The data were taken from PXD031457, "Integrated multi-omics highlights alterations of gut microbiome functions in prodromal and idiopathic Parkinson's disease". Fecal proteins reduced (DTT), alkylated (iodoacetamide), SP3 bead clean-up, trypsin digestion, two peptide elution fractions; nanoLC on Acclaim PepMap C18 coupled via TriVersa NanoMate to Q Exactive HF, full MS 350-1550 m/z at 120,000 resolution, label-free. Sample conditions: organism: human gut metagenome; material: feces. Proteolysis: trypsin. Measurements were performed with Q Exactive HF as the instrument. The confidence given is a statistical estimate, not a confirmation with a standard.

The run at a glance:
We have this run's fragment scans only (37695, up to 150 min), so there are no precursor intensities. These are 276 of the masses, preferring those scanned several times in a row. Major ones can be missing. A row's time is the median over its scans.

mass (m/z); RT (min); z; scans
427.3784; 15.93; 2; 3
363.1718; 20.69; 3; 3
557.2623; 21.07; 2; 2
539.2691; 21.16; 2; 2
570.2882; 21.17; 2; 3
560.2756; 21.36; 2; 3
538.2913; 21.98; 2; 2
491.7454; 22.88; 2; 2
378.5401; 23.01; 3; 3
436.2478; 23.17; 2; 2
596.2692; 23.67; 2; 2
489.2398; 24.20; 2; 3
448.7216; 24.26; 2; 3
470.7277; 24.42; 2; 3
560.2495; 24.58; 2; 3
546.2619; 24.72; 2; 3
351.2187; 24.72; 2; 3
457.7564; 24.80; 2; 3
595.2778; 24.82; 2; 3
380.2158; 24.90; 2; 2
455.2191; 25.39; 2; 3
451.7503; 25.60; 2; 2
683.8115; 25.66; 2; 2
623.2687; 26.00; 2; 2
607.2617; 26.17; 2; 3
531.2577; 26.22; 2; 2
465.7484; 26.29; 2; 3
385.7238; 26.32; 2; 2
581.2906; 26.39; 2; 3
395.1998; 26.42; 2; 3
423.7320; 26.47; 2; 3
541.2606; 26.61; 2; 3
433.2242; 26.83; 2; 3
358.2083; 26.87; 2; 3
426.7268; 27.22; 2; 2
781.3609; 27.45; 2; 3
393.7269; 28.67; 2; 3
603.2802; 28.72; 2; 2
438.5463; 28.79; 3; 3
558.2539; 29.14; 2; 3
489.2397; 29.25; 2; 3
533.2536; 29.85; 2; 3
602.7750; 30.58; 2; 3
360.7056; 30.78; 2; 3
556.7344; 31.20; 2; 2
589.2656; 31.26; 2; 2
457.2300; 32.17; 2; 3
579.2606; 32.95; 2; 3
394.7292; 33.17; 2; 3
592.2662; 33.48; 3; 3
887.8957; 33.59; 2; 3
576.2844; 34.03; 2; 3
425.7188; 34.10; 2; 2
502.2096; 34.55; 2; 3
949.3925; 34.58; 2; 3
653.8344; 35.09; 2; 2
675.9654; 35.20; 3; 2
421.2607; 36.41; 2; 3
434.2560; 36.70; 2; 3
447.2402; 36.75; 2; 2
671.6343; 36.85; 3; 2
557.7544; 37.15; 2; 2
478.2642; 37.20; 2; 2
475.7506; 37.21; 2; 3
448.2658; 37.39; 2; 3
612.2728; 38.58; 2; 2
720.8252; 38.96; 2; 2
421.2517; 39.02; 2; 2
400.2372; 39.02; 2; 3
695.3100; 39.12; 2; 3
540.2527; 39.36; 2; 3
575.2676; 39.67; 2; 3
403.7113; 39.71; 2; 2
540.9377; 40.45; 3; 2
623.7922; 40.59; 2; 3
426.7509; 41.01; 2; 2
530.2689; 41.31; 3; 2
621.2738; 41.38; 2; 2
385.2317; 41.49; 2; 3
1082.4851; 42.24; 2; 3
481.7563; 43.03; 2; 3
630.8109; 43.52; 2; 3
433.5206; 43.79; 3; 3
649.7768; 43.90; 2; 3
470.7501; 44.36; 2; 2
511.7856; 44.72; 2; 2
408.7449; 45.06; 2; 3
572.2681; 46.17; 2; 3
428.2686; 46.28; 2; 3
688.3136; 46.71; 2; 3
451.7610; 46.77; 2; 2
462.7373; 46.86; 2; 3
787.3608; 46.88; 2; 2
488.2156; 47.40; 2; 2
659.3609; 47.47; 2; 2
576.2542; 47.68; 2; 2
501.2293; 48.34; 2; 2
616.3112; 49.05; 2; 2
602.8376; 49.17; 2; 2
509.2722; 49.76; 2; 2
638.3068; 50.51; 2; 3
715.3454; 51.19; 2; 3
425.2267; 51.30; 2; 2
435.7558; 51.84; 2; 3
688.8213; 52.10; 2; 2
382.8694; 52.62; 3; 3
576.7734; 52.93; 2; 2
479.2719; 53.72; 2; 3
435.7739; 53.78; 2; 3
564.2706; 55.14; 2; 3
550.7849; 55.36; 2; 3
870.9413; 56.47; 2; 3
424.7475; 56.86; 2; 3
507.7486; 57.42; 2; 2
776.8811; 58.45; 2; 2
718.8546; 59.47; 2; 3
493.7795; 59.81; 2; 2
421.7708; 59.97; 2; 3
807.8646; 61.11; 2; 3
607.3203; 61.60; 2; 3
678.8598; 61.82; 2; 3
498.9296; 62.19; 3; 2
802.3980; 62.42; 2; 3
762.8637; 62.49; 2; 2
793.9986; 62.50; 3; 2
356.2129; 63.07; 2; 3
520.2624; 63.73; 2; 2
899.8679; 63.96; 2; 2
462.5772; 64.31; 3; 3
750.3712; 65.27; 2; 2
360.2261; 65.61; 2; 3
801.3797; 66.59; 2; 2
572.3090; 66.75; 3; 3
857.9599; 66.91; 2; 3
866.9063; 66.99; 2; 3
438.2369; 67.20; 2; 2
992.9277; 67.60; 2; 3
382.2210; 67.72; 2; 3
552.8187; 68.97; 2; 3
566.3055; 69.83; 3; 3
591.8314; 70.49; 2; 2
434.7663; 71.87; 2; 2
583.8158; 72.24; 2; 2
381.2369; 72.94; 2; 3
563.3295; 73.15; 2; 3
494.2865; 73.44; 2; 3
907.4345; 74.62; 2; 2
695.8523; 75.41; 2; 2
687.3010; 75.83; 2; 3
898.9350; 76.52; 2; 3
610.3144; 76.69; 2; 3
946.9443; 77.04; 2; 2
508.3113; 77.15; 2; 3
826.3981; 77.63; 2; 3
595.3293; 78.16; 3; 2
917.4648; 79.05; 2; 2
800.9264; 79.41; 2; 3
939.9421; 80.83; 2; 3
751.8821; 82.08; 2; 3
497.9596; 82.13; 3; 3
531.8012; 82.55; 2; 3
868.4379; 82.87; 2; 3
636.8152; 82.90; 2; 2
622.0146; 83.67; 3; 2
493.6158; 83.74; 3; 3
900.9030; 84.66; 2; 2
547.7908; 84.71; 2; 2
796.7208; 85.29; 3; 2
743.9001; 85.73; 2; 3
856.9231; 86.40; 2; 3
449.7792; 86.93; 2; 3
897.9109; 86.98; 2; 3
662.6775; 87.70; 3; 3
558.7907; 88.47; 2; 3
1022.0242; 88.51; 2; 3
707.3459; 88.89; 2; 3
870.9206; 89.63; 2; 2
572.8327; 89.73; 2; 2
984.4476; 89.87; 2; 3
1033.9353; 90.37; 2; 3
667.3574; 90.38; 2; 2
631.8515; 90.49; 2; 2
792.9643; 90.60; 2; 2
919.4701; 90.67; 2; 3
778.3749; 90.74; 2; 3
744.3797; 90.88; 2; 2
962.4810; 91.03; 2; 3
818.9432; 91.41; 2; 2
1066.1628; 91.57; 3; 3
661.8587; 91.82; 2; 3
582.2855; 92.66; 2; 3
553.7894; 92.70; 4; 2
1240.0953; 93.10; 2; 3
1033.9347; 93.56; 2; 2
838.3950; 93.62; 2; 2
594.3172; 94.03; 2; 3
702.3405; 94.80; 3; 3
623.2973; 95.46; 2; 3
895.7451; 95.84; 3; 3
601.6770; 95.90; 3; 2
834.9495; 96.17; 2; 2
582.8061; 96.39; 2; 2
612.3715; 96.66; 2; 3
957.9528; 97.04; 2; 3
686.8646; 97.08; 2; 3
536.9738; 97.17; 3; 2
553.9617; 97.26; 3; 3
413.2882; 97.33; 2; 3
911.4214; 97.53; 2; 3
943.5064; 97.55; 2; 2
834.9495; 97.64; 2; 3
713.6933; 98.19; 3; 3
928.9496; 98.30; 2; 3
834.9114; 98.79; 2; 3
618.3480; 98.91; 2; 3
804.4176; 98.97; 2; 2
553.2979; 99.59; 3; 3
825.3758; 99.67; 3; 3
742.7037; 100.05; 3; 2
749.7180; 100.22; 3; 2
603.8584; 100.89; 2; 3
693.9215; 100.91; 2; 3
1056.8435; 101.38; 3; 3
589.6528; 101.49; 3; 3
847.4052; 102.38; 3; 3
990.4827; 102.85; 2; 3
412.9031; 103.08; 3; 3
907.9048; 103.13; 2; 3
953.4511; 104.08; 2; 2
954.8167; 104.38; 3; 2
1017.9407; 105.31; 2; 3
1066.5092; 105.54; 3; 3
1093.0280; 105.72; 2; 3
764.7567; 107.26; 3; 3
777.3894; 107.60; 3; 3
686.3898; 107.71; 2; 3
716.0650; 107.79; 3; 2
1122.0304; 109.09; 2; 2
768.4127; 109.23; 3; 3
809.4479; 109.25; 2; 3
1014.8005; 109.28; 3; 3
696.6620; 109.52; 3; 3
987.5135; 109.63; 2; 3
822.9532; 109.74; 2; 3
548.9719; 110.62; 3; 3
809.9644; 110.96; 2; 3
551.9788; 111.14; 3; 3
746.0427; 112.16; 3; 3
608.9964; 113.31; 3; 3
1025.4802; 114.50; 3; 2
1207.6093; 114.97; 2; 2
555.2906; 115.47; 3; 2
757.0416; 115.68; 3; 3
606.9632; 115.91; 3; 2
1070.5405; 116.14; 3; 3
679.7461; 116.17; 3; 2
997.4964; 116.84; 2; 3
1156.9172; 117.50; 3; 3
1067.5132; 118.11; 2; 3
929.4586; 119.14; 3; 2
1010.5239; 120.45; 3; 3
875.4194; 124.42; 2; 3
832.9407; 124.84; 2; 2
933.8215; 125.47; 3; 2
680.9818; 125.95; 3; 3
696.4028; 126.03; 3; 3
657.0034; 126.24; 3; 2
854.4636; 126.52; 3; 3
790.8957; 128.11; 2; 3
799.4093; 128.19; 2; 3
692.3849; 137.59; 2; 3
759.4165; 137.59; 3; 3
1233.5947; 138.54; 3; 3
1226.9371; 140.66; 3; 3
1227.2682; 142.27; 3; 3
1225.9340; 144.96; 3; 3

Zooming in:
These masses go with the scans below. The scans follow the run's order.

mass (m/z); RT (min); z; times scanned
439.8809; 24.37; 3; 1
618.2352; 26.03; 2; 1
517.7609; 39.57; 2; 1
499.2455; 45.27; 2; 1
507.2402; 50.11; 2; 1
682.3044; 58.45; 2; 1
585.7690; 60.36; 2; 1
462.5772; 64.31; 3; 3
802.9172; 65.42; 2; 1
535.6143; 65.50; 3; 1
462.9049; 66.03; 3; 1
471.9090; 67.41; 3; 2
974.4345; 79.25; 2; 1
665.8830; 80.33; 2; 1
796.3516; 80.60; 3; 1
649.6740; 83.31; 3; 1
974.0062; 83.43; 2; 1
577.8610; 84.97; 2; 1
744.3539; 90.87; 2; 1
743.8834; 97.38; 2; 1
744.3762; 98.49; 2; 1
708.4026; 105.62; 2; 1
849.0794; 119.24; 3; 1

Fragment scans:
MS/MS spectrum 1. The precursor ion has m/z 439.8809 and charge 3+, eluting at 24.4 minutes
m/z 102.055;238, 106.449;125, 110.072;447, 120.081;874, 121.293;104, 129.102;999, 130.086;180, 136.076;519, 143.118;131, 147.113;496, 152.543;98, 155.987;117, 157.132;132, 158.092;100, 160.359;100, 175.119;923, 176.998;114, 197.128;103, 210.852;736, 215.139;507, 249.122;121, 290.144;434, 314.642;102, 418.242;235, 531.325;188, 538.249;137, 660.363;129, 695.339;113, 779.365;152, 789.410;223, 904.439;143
Candidate peptides:
#1 IEGNDEEIKDR, probability 99%
Peak identities: y1 = 175.12; a2 = 215.14; y2 = 290.14; immonium E = 102.06; y3 = 418.24; y6 = 789.41; y4 = 531.33; y7 = 904.44; y9++ = 538.25; y5 = 660.36; y1-NH3 = 158.09

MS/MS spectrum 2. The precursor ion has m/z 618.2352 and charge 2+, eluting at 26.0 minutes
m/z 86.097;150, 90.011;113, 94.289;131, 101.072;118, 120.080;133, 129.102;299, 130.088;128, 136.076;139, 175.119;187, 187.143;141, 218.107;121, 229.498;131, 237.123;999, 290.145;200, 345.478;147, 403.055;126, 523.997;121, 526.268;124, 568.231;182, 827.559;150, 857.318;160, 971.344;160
Candidate peptides:
#1 TYNC[Carbamidomethyl]EYDDR, probability 95%
Peak identities: a2 = 237.12; y2 = 290.15; y1 = 175.12; y4 = 568.23; y7 = 971.34; y6 = 857.32; immonium Y = 136.08

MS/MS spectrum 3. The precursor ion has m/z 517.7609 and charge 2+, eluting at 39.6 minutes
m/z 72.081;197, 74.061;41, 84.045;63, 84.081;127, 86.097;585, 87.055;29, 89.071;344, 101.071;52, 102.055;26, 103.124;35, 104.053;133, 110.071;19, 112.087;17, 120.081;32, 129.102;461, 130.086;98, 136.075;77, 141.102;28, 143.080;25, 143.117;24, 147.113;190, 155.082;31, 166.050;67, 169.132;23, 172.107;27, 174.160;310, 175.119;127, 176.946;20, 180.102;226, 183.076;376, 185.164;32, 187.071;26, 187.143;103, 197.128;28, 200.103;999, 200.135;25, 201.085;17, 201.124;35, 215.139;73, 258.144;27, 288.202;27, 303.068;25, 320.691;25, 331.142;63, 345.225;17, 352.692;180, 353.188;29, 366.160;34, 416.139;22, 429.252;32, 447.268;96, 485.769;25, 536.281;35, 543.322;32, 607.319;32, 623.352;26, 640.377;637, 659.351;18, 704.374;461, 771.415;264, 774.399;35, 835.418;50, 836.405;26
Candidate peptides:
#1 AQMPATM[Oxidation]IR, probability 98%
Peak identities: b2 = 200.10; y6-CH4SO = 640.38; immonium L/I = 86.10; y6 = 704.37; b2-NH3 = 183.08; y7-CH4SO = 771.42; y6++ = 352.69; immonium M = 104.05; y1 = 175.12; b3 = 331.14; immonium Q-NH3 = 84.05; immonium Q = 101.07; y7 = 835.42; immonium T = 74.06; y4 = 536.28; y5 = 607.32; y5-CH4SO = 543.32; a2 = 172.11; y2 = 288.20; y6-CH4SO++ = 320.69; immonium R-NH3 = 112.09

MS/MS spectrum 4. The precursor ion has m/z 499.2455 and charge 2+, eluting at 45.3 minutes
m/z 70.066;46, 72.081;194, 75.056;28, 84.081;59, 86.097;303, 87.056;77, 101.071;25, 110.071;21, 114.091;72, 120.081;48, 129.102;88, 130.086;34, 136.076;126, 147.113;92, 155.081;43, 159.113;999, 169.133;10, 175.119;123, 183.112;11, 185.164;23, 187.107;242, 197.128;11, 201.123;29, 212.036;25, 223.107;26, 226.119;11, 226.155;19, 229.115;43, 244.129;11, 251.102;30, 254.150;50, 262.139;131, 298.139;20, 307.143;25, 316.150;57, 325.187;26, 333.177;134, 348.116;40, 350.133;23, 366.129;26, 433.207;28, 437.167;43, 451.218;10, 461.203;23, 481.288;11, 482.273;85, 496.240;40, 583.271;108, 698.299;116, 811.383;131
Candidate peptides:
#1 SVEVSFSDK, probability 90%
Peak identities: a2 = 159.11; b2 = 187.11; immonium V = 72.08; y2 = 262.14; y7 = 811.38; y5 = 583.27; y1 = 147.11; y1-H2O = 129.10; immonium K-NH3 = 84.08; b3 = 316.15; immonium F = 120.08; int(SFSD) = 437.17; y4 = 496.24; y1-NH3 = 130.09; int(FSD) = 350.13; b3-H2O = 298.14; y2-H2O = 244.13

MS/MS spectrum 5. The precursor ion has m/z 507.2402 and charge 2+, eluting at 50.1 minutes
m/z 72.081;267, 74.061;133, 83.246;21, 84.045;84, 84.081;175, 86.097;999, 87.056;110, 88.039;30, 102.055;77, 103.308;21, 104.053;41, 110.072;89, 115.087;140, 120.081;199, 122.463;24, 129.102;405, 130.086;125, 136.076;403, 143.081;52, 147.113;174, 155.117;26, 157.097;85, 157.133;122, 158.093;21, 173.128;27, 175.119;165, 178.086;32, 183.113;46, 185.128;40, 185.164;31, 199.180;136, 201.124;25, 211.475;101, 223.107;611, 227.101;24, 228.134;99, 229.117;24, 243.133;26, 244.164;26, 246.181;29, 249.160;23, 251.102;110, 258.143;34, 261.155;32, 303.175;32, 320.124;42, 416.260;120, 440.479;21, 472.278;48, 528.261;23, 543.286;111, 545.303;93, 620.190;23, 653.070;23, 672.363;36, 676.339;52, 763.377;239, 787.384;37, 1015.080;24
Candidate peptides:
#1 SYSMELAGR, probability 99%
Peak identities: immonium L/I = 86.10; a2 = 223.11; immonium Y = 136.08; y7 = 763.38; y1 = 175.12; int(LA-CO) = 157.13; y4 = 416.26; b2 = 251.10; y5 = 545.30; immonium E-H2O = 84.05; immonium E = 102.06; y6 = 676.34; b3-H2O = 320.12; immonium M = 104.05; int(LA) = 185.13; y3 = 303.18; int(EL) = 243.13; y1-NH3 = 158.09

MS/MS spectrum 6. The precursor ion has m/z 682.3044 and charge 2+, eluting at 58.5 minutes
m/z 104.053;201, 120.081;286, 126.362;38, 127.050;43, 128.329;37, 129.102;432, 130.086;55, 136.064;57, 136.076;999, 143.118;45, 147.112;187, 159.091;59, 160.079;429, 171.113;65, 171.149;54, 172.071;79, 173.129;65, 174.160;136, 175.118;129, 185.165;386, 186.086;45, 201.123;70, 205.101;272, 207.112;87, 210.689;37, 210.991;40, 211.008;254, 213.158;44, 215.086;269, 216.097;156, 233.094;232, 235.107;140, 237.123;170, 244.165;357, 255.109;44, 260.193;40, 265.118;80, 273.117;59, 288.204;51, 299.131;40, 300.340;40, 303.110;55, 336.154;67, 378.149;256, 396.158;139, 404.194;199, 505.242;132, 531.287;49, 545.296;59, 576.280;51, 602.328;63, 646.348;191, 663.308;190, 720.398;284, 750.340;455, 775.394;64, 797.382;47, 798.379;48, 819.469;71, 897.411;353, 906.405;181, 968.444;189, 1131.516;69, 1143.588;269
Candidate peptides:
#1 MTYAFSSATC[Carbamidomethyl]PK, probability 99%
Peak identities: immonium Y = 136.08; y7 = 750.34; y1-H2O = 129.10; y2 = 244.17; y8 = 897.41; immonium F = 120.08; a2 = 205.10; b2-H2O = 215.09; b3-H2O = 378.15; b2 = 233.09; immonium M = 104.05; y3 = 404.19; y6 = 663.31; y9 = 968.44; y1 = 147.11; int(TY-CO) = 237.12; int(YA) = 235.11; b3 = 396.16; y4 = 505.24; int(YA-CO) = 207.11; int(TY) = 265.12; y10 = 1131.52; int(TYA) = 336.15; y1-NH3 = 130.09; y5 = 576.28

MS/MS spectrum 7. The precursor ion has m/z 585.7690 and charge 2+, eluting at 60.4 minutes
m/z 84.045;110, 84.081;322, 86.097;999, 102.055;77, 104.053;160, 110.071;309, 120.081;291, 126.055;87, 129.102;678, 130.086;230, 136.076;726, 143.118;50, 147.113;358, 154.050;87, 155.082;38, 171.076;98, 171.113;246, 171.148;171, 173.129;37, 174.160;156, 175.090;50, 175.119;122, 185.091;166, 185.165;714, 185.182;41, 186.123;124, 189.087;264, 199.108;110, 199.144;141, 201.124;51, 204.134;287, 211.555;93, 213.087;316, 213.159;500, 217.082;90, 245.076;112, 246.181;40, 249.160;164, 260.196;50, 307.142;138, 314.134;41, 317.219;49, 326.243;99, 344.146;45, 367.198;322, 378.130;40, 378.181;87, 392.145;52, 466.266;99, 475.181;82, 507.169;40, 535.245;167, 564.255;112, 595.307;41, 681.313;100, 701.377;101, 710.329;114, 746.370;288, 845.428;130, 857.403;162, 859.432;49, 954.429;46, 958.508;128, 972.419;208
Candidate peptides:
#1 TPDFDEVYGK, probability 99%
Peak identities: immonium Y = 136.08; y1-H2O = 129.10; y1 = 147.11; y3 = 367.20; immonium K-NH3 = 84.08; immonium F = 120.08; y2 = 204.13; a2 = 171.11; y1-NH3 = 130.09; y8 = 972.42; y9++ = 535.25; y7 = 857.40; y2-H2O = 186.12; y6 = 710.33; b2 = 199.11; immonium E-H2O = 84.05; y4 = 466.27; int(PDFD) = 475.18; immonium E = 102.06; int(FDE) = 392.15; y8-H2O = 954.43; int(DEV) = 344.15; b3 = 314.13; y5 = 595.31; int(DFDE) = 507.17; int(DFD) = 378.13

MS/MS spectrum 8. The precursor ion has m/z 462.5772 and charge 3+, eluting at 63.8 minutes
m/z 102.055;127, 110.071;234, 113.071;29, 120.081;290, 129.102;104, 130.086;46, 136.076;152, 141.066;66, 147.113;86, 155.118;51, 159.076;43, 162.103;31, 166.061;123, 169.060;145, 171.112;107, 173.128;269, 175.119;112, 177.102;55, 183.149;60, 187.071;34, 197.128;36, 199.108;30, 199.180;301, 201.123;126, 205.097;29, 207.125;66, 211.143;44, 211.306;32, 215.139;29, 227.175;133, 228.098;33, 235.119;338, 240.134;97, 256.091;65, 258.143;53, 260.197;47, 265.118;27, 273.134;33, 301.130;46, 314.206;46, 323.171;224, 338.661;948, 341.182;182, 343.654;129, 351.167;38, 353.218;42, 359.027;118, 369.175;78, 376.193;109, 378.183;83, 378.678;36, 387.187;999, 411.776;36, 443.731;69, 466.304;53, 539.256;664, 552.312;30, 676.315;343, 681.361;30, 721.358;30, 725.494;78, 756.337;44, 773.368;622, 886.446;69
Candidate peptides:
#1 EGSLLLPHYNSR, probability 50%
#2 EGSILLPHYNSR, probability 50%
Peak identities under the best match: b4 = 387.19; y5++ = 338.66; y4 = 539.26; y6 = 773.37; y5 = 676.32; int(PH) = 235.12; int(LL-CO) = 199.18; int(SL-CO) = 173.13; immonium H = 110.07; immonium Y = 136.08; b2-H2O = 169.06; int(LL) = 227.18; a1 = 102.06; int(SL) = 201.12; y1 = 175.12; y3 = 376.19; int(GSL-H2O) = 240.13; y6-H2O++ = 378.18; b4-H2O = 369.18; y7++ = 443.73; y7 = 886.45; int(PH-CO) = 207.13; b3-H2O = 256.09; int(LP-CO) = 183.15; int(GSL) = 258.14; int(SLL) = 314.21; int(HY) = 301.13; int(LP) = 211.14; y6-NH3 = 756.34; a2 = 159.08; y6-NH3++ = 378.68; b2 = 187.07; int(HY-CO) = 273.13

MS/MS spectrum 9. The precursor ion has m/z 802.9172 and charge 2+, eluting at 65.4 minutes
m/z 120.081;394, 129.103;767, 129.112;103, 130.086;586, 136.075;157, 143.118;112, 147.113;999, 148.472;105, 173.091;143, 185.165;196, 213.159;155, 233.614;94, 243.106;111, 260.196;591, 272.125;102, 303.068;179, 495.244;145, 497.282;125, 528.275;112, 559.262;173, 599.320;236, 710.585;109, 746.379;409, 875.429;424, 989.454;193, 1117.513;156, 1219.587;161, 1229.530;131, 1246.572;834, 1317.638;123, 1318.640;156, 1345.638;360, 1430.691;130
Candidate peptides:
#1 RLEEAFENQEVLK, probability 99%
Peak identities: y1 = 147.11; b10 = 1246.57; y1-H2O = 129.10; y2 = 260.20; y1-NH3 = 130.09; b7 = 875.43; b6 = 746.38; immonium F = 120.08; b11 = 1345.64; b5 = 599.32; int(VL-CO) = 185.17; b8 = 989.45; b9++ = 559.26; y11-NH3 = 1318.64; b9 = 1117.51; int(VL) = 213.16; b8++ = 495.24; b10-NH3 = 1229.53; y12-H2O = 1430.69; y11-H2O = 1317.64; b4 = 528.28; int(NQ) = 243.11; a1 = 129.11

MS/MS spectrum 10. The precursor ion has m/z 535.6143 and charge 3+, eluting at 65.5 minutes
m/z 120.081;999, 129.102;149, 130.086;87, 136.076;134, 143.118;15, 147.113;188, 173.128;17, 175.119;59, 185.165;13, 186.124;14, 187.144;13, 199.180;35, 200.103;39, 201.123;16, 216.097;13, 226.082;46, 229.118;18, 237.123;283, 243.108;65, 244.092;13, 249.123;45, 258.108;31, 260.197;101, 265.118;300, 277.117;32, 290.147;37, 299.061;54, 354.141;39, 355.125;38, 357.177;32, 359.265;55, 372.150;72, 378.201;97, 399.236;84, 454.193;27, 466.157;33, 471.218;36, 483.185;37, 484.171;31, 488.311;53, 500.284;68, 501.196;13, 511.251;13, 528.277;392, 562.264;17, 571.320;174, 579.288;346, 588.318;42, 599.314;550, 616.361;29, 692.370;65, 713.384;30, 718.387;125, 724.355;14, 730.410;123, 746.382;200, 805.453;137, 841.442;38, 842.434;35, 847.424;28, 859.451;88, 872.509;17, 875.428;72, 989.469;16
Same neutral mass as scan 9, in a different charge state and at about the same time. Recurring here: that scan's b4, b5, b6, b7, b8, y1 and y2.
Candidate peptides:
#1 RLEEAFENQEVLK, probability 99%
Peak identities: immonium F = 120.08; b5 = 599.31; b4 = 528.28; b6 = 746.38; y1 = 147.11; a5 = 571.32; y1-H2O = 129.10; a6 = 718.39; y6 = 730.41; y2 = 260.20; y7 = 859.45; y1-NH3 = 130.09; b3 = 399.24; b7 = 875.43; int(ENQ) = 372.15; a4 = 500.28; int(NQ) = 243.11; y3 = 359.27; y4 = 488.31; int(EN-H2O) = 226.08; int(FE-CO) = 249.12; int(ENQ-H2O) = 354.14; y7-H2O = 841.44; int(NQEV) = 471.22; int(FE) = 277.12; int(QEV) = 357.18; int(QE) = 258.11; y6-NH3 = 713.38; y5 = 616.36; int(EV) = 229.12; int(EV-CO) = 201.12; b8 = 989.47; int(EN-CO) = 216.10; int(ENQE) = 501.20; int(EN) = 244.09; b4-NH3 = 511.25

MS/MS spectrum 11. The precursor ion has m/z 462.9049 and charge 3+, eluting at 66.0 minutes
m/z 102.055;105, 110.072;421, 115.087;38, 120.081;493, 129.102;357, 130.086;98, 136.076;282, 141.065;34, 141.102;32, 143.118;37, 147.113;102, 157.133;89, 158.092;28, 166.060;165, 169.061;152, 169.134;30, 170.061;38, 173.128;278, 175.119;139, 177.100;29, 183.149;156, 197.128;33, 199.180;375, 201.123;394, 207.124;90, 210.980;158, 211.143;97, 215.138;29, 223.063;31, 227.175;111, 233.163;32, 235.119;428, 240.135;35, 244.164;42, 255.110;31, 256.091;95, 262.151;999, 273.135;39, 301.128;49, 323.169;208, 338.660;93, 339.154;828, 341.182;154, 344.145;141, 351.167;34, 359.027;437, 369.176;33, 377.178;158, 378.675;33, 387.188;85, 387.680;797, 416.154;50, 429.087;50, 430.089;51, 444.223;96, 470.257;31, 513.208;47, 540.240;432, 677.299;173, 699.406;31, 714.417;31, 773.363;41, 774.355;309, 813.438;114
Candidate peptides:
#1 EGSLLLPHYN[Deamidated]SR, probability 50%
#2 EGSILLPHYN[Deamidated]SR, probability 50%
Peak identities under the best match: y2 = 262.15; y5++ = 339.15; y6++ = 387.68; y4 = 540.24; int(PH) = 235.12; immonium H = 110.07; int(SL) = 201.12; int(LL-CO) = 199.18; y6 = 774.36; immonium Y = 136.08; int(SL-CO) = 173.13; y5 = 677.30; y3 = 377.18; int(LP-CO) = 183.15; b2-H2O = 169.06; y1 = 175.12; int(LL) = 227.18; a1 = 102.06; int(LP) = 211.14; y7++ = 444.22; b3-H2O = 256.09; int(PH-CO) = 207.12; b4 = 387.19; int(HYN[Deamidated]) = 416.15; int(HY) = 301.13; int(PHYN[Deamidated]) = 513.21; int(HY-CO) = 273.14; b4-H2O = 369.18; y6-H2O++ = 378.68; y1-NH3 = 158.09

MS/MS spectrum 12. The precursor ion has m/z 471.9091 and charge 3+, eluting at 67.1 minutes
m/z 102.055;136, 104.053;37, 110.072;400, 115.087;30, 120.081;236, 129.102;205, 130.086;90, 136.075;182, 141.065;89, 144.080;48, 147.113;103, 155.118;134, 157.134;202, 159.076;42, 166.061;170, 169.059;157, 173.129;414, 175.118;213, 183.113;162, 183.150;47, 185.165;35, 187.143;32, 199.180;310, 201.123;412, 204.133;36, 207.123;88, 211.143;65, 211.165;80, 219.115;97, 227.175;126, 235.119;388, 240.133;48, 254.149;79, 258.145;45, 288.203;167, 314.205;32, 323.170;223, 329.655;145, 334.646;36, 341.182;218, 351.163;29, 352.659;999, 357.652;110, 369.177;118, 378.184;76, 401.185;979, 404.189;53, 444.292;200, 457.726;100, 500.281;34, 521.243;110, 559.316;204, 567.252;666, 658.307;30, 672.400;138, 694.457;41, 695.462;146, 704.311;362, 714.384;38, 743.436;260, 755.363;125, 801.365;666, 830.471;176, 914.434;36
Candidate peptides:
#1 EGSLLLPHYNS[Formyl]R, probability 45%
#2 EGSILLPHYNS[Formyl]R, probability 45%
Peak identities under the best match: y5++ = 352.66; y6++ = 401.19; y4 = 567.25; y6 = 801.37; int(SL-CO) = 173.13; int(SL) = 201.12; immonium H = 110.07; int(PH) = 235.12; y5 = 704.31; int(LL-CO) = 199.18; y1 = 175.12; immonium Y = 136.08; int(SL-H2O) = 183.11; b2-H2O = 169.06; a1 = 102.06; int(LL) = 227.18; b4-H2O = 369.18; y7++ = 457.73; int(PH-CO) = 207.12; int(LP) = 211.14; y3 = 404.19; int(GSL-H2O) = 240.13; int(LP-CO) = 183.15; int(GSL) = 258.15; a2 = 159.08; int(SLL) = 314.21

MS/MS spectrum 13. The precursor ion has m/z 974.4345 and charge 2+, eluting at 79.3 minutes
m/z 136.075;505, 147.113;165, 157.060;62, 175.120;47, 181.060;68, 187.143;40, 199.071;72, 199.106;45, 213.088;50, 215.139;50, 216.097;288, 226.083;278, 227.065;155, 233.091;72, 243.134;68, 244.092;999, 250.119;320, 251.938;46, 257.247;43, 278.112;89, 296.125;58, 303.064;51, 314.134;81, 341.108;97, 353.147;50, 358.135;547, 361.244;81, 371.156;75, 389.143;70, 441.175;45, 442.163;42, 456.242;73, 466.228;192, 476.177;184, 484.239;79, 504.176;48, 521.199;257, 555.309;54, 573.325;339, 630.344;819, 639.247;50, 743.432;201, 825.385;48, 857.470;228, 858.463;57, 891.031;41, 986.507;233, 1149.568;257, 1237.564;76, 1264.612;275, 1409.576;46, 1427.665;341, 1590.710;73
Candidate peptides:
#1 NENYYDYENLGPDTIK, probability 99%
Peak identities: b2 = 244.09; y6 = 630.34; b3 = 358.14; immonium Y = 136.08; y12 = 1427.67; y5 = 573.33; int(NY-CO) = 250.12; a2 = 216.10; b2-H2O = 226.08; y11 = 1264.61; b4 = 521.20; y10 = 1149.57; y9 = 986.51; y8 = 857.47; y7 = 743.43; y1 = 147.11; b2-NH3 = 227.07; b3-NH3 = 341.11; int(NY) = 278.11; int(PDT) = 314.13; y3 = 361.24; int(GPDT) = 371.16; y13 = 1590.71; int(PDT-H2O) = 296.13; y5-H2O = 555.31; int(TI) = 215.14; int(PD) = 213.09; b4-NH3 = 504.18; int(NYY) = 441.18; int(YYD) = 442.16; int(TI-CO) = 187.14

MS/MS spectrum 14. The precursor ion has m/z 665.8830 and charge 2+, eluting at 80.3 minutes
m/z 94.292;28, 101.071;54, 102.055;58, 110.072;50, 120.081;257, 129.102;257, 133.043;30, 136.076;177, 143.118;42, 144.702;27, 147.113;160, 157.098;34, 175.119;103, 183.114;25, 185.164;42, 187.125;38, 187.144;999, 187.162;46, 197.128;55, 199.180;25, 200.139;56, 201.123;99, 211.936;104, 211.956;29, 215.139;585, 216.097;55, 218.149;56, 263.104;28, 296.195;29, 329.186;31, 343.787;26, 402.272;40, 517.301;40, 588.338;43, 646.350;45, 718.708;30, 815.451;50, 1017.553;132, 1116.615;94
Candidate peptides:
#1 TIVTTNLADAIAK, probability 99%
Peak identities: a2 = 187.14; b2 = 215.14; y1-H2O = 129.10; y1 = 147.11; y10 = 1017.55; y2-NH3 = 201.12; y11 = 1116.62; y2 = 218.15; y2-H2O = 200.14; b2-H2O = 197.13; int(TN) = 216.10; y8 = 815.45; y6 = 588.34; y4 = 402.27; y5 = 517.30; b3-H2O = 296.20

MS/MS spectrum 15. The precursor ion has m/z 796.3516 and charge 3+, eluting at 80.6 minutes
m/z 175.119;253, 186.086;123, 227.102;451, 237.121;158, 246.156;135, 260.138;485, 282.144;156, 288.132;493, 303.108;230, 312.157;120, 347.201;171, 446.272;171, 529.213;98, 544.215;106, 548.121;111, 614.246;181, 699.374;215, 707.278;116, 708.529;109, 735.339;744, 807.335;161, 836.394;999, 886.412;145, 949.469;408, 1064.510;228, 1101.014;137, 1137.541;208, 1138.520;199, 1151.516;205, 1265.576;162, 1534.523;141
Candidate peptides: no peptide assigned

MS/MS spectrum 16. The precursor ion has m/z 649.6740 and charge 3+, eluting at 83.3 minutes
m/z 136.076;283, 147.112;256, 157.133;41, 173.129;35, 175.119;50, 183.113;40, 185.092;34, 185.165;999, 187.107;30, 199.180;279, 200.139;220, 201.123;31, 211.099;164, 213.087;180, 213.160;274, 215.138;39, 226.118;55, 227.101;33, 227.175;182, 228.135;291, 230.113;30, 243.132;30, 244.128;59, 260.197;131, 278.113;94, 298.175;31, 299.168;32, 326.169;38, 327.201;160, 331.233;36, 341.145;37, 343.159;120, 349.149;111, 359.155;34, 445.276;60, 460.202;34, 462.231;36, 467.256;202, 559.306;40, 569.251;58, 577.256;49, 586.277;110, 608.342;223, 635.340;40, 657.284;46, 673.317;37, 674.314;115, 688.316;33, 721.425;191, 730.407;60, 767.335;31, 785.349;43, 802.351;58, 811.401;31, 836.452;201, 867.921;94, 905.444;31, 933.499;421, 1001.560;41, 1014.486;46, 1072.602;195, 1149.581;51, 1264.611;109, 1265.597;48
Candidate peptides:
#1 VINLDKDSEPDIYNAIK, probability 99%
Peak identities: a2 = 185.17; y8 = 933.50; int(IN) = 228.14; immonium Y = 136.08; b2 = 213.16; y1 = 147.11; y5 = 608.34; int(IN-CO) = 200.14; y8++ = 467.26; y7 = 836.45; y6 = 721.43; int(PD) = 213.09; b3 = 327.20; y2 = 260.20; int(NLD) = 343.16; int(PDIYNA) = 674.31; int(YNA) = 349.15; y11 = 1264.61; y15++ = 867.92; int(YN) = 278.11; y4 = 445.28; int(DK) = 244.13; y10 = 1149.58; int(PDI) = 326.17; int(IYNA) = 462.23; y3 = 331.23; int(KDSE) = 460.20; int(PD-CO) = 185.09; int(DKD) = 359.16; int(EP) = 227.10

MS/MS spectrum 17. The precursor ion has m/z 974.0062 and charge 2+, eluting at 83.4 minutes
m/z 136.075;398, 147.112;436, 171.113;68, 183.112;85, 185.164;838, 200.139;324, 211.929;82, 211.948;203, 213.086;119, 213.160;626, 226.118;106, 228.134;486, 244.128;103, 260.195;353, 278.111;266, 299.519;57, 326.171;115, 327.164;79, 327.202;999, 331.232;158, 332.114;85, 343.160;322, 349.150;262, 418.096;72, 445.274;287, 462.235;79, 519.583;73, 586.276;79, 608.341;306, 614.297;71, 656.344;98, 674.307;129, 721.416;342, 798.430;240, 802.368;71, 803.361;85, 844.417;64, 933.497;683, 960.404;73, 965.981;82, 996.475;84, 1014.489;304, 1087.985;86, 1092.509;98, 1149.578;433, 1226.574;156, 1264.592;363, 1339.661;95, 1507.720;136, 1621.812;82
Same neutral mass as scan 16, at another charge and at about the same time. The peaks in common include scan 16's y2, y3, y4, y5, y6, y8, y10 and y11.
Candidate peptides:
#1 VINLDKDSEPDIYNAIK, probability 99%
Peak identities: b3 = 327.20; a2 = 185.16; y8 = 933.50; b2 = 213.16; int(IN) = 228.13; y1 = 147.11; y10 = 1149.58; immonium Y = 136.08; y11 = 1264.59; y2 = 260.20; y6 = 721.42; int(IN-CO) = 200.14; int(NLD) = 343.16; y5 = 608.34; b9 = 1014.49; y4 = 445.27; int(YN) = 278.11; int(YNA) = 349.15; b7 = 798.43; y3 = 331.23; b11 = 1226.57; y13 = 1507.72; int(PDIYNA) = 674.31; int(PD) = 213.09; int(PDI) = 326.17; int(DK) = 244.13; b12 = 1339.66; b9-H2O = 996.48; int(IYNA) = 462.24; b15++ = 844.42

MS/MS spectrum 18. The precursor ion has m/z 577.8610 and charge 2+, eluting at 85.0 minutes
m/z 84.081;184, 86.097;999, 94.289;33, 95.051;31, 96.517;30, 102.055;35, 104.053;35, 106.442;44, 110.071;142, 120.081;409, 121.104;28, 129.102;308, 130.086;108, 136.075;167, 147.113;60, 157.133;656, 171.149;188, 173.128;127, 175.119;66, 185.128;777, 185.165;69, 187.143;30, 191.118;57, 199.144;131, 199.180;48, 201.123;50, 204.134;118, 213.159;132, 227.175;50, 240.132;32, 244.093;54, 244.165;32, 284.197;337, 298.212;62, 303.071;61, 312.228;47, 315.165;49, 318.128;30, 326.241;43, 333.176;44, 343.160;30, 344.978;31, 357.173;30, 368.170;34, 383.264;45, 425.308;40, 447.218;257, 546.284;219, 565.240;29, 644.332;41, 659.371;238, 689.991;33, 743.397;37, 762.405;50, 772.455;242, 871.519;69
Candidate peptides:
#1 AIVVLLVNEGK, probability 99%
Peak identities: immonium L/I = 86.10; b2 = 185.13; a2 = 157.13; b3 = 284.20; y1-H2O = 129.10; y4 = 447.22; y7 = 772.46; y6 = 659.37; y5 = 546.28; int(VV-CO) = 171.15; immonium K-NH3 = 84.08; int(IV) = 213.16; int(VV) = 199.14; y2 = 204.13; y1-NH3 = 130.09; y8 = 871.52; int(IV-CO) = 185.17; y1 = 147.11; int(NE) = 244.09; int(LL) = 227.18; y3-H2O = 315.17; int(LL-CO) = 199.18; int(IVV) = 312.23; b4 = 383.26; y3 = 333.18; int(VLL) = 326.24; immonium E = 102.06; int(VNE) = 343.16

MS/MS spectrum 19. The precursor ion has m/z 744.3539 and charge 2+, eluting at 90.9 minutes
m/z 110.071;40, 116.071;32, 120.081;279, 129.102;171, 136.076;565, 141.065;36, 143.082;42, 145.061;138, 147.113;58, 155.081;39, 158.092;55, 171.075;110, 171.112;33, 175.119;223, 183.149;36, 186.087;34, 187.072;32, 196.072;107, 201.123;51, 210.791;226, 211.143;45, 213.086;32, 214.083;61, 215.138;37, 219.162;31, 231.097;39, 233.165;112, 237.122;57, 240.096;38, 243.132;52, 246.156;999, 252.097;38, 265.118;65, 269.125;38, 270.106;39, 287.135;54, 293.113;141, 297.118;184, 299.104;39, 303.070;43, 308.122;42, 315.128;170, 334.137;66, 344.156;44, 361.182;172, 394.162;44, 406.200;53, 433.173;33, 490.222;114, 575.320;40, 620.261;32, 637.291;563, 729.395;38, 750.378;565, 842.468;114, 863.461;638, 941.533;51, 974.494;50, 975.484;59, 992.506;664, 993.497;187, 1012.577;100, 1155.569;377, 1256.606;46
Candidate peptides:
#1 GSSTYELIFEDAR, probability 99%
Peak identities: y2 = 246.16; y8 = 992.51; y7 = 863.46; immonium Y = 136.08; y6 = 750.38; y5 = 637.29; y9 = 1155.57; immonium F = 120.08; y1 = 175.12; y3 = 361.18; b4-H2O = 315.13; int(YE) = 293.11; b2 = 145.06; y4 = 490.22; int(TY) = 265.12; b3-H2O = 214.08; y8-NH3 = 975.48; int(TY-CO) = 237.12; y1-NH3 = 158.09; int(YEL) = 406.20; int(EL) = 243.13; y8-H2O = 974.49; y10 = 1256.61; y3-NH3 = 344.16; int(TYE) = 394.16; int(EL-CO) = 215.14; y5-NH3 = 620.26; int(DA) = 187.07

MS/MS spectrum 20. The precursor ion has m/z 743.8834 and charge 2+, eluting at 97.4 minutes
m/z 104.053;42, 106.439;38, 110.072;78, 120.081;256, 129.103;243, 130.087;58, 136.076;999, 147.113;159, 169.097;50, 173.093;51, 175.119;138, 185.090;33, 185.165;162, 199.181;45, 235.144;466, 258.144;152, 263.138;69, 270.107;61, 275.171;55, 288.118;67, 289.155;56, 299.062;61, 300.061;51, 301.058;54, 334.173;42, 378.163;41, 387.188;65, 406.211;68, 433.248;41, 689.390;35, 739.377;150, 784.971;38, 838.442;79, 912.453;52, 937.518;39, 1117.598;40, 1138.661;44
Candidate peptides:
#1 YVDTAVVGYLMQK, probability 99%
Peak identities: immonium Y = 136.08; a2 = 235.14; y1-H2O = 129.10; y1 = 147.11; y2-NH3 = 258.14; y6 = 739.38; y7 = 838.44; b2 = 263.14; y3 = 406.21; int(DTA) = 288.12; int(VDTA) = 387.19; int(DTA-H2O) = 270.11; y1-NH3 = 130.09; y2 = 275.17; int(TA) = 173.09; int(GYL) = 334.17; immonium M = 104.05; b3 = 378.16; y8 = 937.52

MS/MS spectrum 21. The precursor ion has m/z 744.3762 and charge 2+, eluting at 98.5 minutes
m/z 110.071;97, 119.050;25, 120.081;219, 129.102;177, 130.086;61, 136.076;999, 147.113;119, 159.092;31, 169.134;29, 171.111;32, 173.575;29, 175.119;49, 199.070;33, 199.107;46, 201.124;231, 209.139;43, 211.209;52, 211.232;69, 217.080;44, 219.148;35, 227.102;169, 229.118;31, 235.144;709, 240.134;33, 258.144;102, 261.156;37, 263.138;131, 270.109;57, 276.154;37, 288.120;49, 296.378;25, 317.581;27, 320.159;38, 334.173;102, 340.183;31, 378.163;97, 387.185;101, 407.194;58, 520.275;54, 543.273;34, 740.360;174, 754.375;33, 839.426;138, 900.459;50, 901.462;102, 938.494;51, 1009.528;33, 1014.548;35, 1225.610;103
Against scan 20, the neutral mass is about 0.99 Da heavier. Recurring here: that scan's b2, b3 and y1. Shifted by that mass: that scan's y2 to 276.15, y3 to 407.19, y6 to 740.36, y7 to 839.43, y8 to 938.49.
Candidate peptides:
#1 YVDTAVVGYLMQ[Deamidated]K, probability 99%
Peak identities: immonium Y = 136.08; a2 = 235.14; y1-H2O = 129.10; y6 = 740.36; y7 = 839.43; b2 = 263.14; y1 = 147.11; y11 = 1225.61; int(GYL) = 334.17; y2-H2O = 258.14; int(VDTA) = 387.19; b3 = 378.16; y1-NH3 = 130.09; y3 = 407.19; int(DTA-H2O) = 270.11; y4 = 520.28; y8 = 938.49; int(DTA) = 288.12; int(DT) = 217.08; int(VGY) = 320.16; y2 = 276.15; y9 = 1009.53; int(DT-H2O) = 199.07; int(AV) = 171.11

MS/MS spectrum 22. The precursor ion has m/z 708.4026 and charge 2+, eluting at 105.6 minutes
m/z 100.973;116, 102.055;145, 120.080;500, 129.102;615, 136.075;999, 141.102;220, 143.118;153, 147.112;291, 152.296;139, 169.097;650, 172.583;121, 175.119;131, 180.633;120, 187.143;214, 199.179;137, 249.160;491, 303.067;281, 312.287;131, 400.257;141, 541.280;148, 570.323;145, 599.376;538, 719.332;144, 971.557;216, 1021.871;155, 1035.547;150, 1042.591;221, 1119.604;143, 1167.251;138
Candidate peptides: not identified

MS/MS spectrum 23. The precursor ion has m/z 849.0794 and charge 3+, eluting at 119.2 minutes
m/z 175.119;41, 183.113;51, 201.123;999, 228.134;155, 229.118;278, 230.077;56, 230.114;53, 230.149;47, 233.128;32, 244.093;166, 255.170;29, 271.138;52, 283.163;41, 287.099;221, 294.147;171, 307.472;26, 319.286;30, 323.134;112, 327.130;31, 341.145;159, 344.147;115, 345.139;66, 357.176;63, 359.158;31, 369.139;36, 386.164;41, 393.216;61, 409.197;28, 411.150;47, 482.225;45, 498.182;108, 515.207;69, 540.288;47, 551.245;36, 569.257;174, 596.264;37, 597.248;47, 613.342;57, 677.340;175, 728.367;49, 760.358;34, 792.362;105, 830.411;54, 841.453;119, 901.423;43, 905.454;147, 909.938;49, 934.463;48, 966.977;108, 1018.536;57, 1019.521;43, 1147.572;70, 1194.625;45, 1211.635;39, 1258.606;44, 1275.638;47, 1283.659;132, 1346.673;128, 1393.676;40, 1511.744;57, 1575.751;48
Candidate peptides:
#1 DLDNGVINETQAQEIIDHFVM[Oxidation]K, probability 99%
Peak identities: a2 = 201.12; b2 = 229.12; int(DNG) = 287.10; y5 = 677.34; y2 = 294.15; int(NE) = 244.09; int(ETQ-H2O) = 341.15; int(IN) = 228.13; y7 = 905.45; y11 = 1346.67; y7-CH4SO = 841.45; b3 = 344.15; b5-NH3 = 498.18; y6 = 792.36; y9 = 1147.57; b5 = 515.21; int(NET) = 345.14; int(INE) = 357.18; y3 = 393.22; y5-CH4SO = 613.34; y8 = 1018.54; int(DN) = 230.08; int(TQ) = 230.11; int(NGV) = 271.14; y6-CH4SO = 728.37; y15++ = 909.94; y4 = 540.29; b6-NH3 = 597.25; y10 = 1275.64; y2-CH4SO = 230.15; y10-NH3 = 1258.61; y15-NH3++ = 901.42; int(DNGV) = 386.16; y10-CH4SO = 1211.64; b6-H2O = 596.26; int(ETQ) = 359.16; int(NET-H2O) = 327.13

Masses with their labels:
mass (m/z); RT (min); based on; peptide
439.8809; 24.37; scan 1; IEGNDEEIKDR
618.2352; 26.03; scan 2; TYNC[Carbamidomethyl]EYDDR
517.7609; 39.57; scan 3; AQMPATM[Oxidation]IR
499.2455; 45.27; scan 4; SVEVSFSDK
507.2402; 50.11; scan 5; SYSMELAGR
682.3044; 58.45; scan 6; MTYAFSSATC[Carbamidomethyl]PK
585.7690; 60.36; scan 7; TPDFDEVYGK
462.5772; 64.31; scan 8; EGSLLLPHYNSR (I or L uncertain)
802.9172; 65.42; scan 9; RLEEAFENQEVLK
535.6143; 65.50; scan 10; RLEEAFENQEVLK
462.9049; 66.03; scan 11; EGSLLLPHYN[Deamidated]SR (I or L uncertain)
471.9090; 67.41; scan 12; EGSLLLPHYNS[Formyl]R (I or L uncertain)
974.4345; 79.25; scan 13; NENYYDYENLGPDTIK
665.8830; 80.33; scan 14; TIVTTNLADAIAK
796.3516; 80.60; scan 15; unlabelled
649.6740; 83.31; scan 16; VINLDKDSEPDIYNAIK
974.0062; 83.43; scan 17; VINLDKDSEPDIYNAIK
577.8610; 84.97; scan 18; AIVVLLVNEGK
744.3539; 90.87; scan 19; GSSTYELIFEDAR
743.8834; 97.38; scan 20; YVDTAVVGYLMQK
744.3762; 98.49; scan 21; YVDTAVVGYLMQ[Deamidated]K
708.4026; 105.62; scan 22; unlabelled
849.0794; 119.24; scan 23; DLDNGVINETQAQEIIDHFVM[Oxidation]K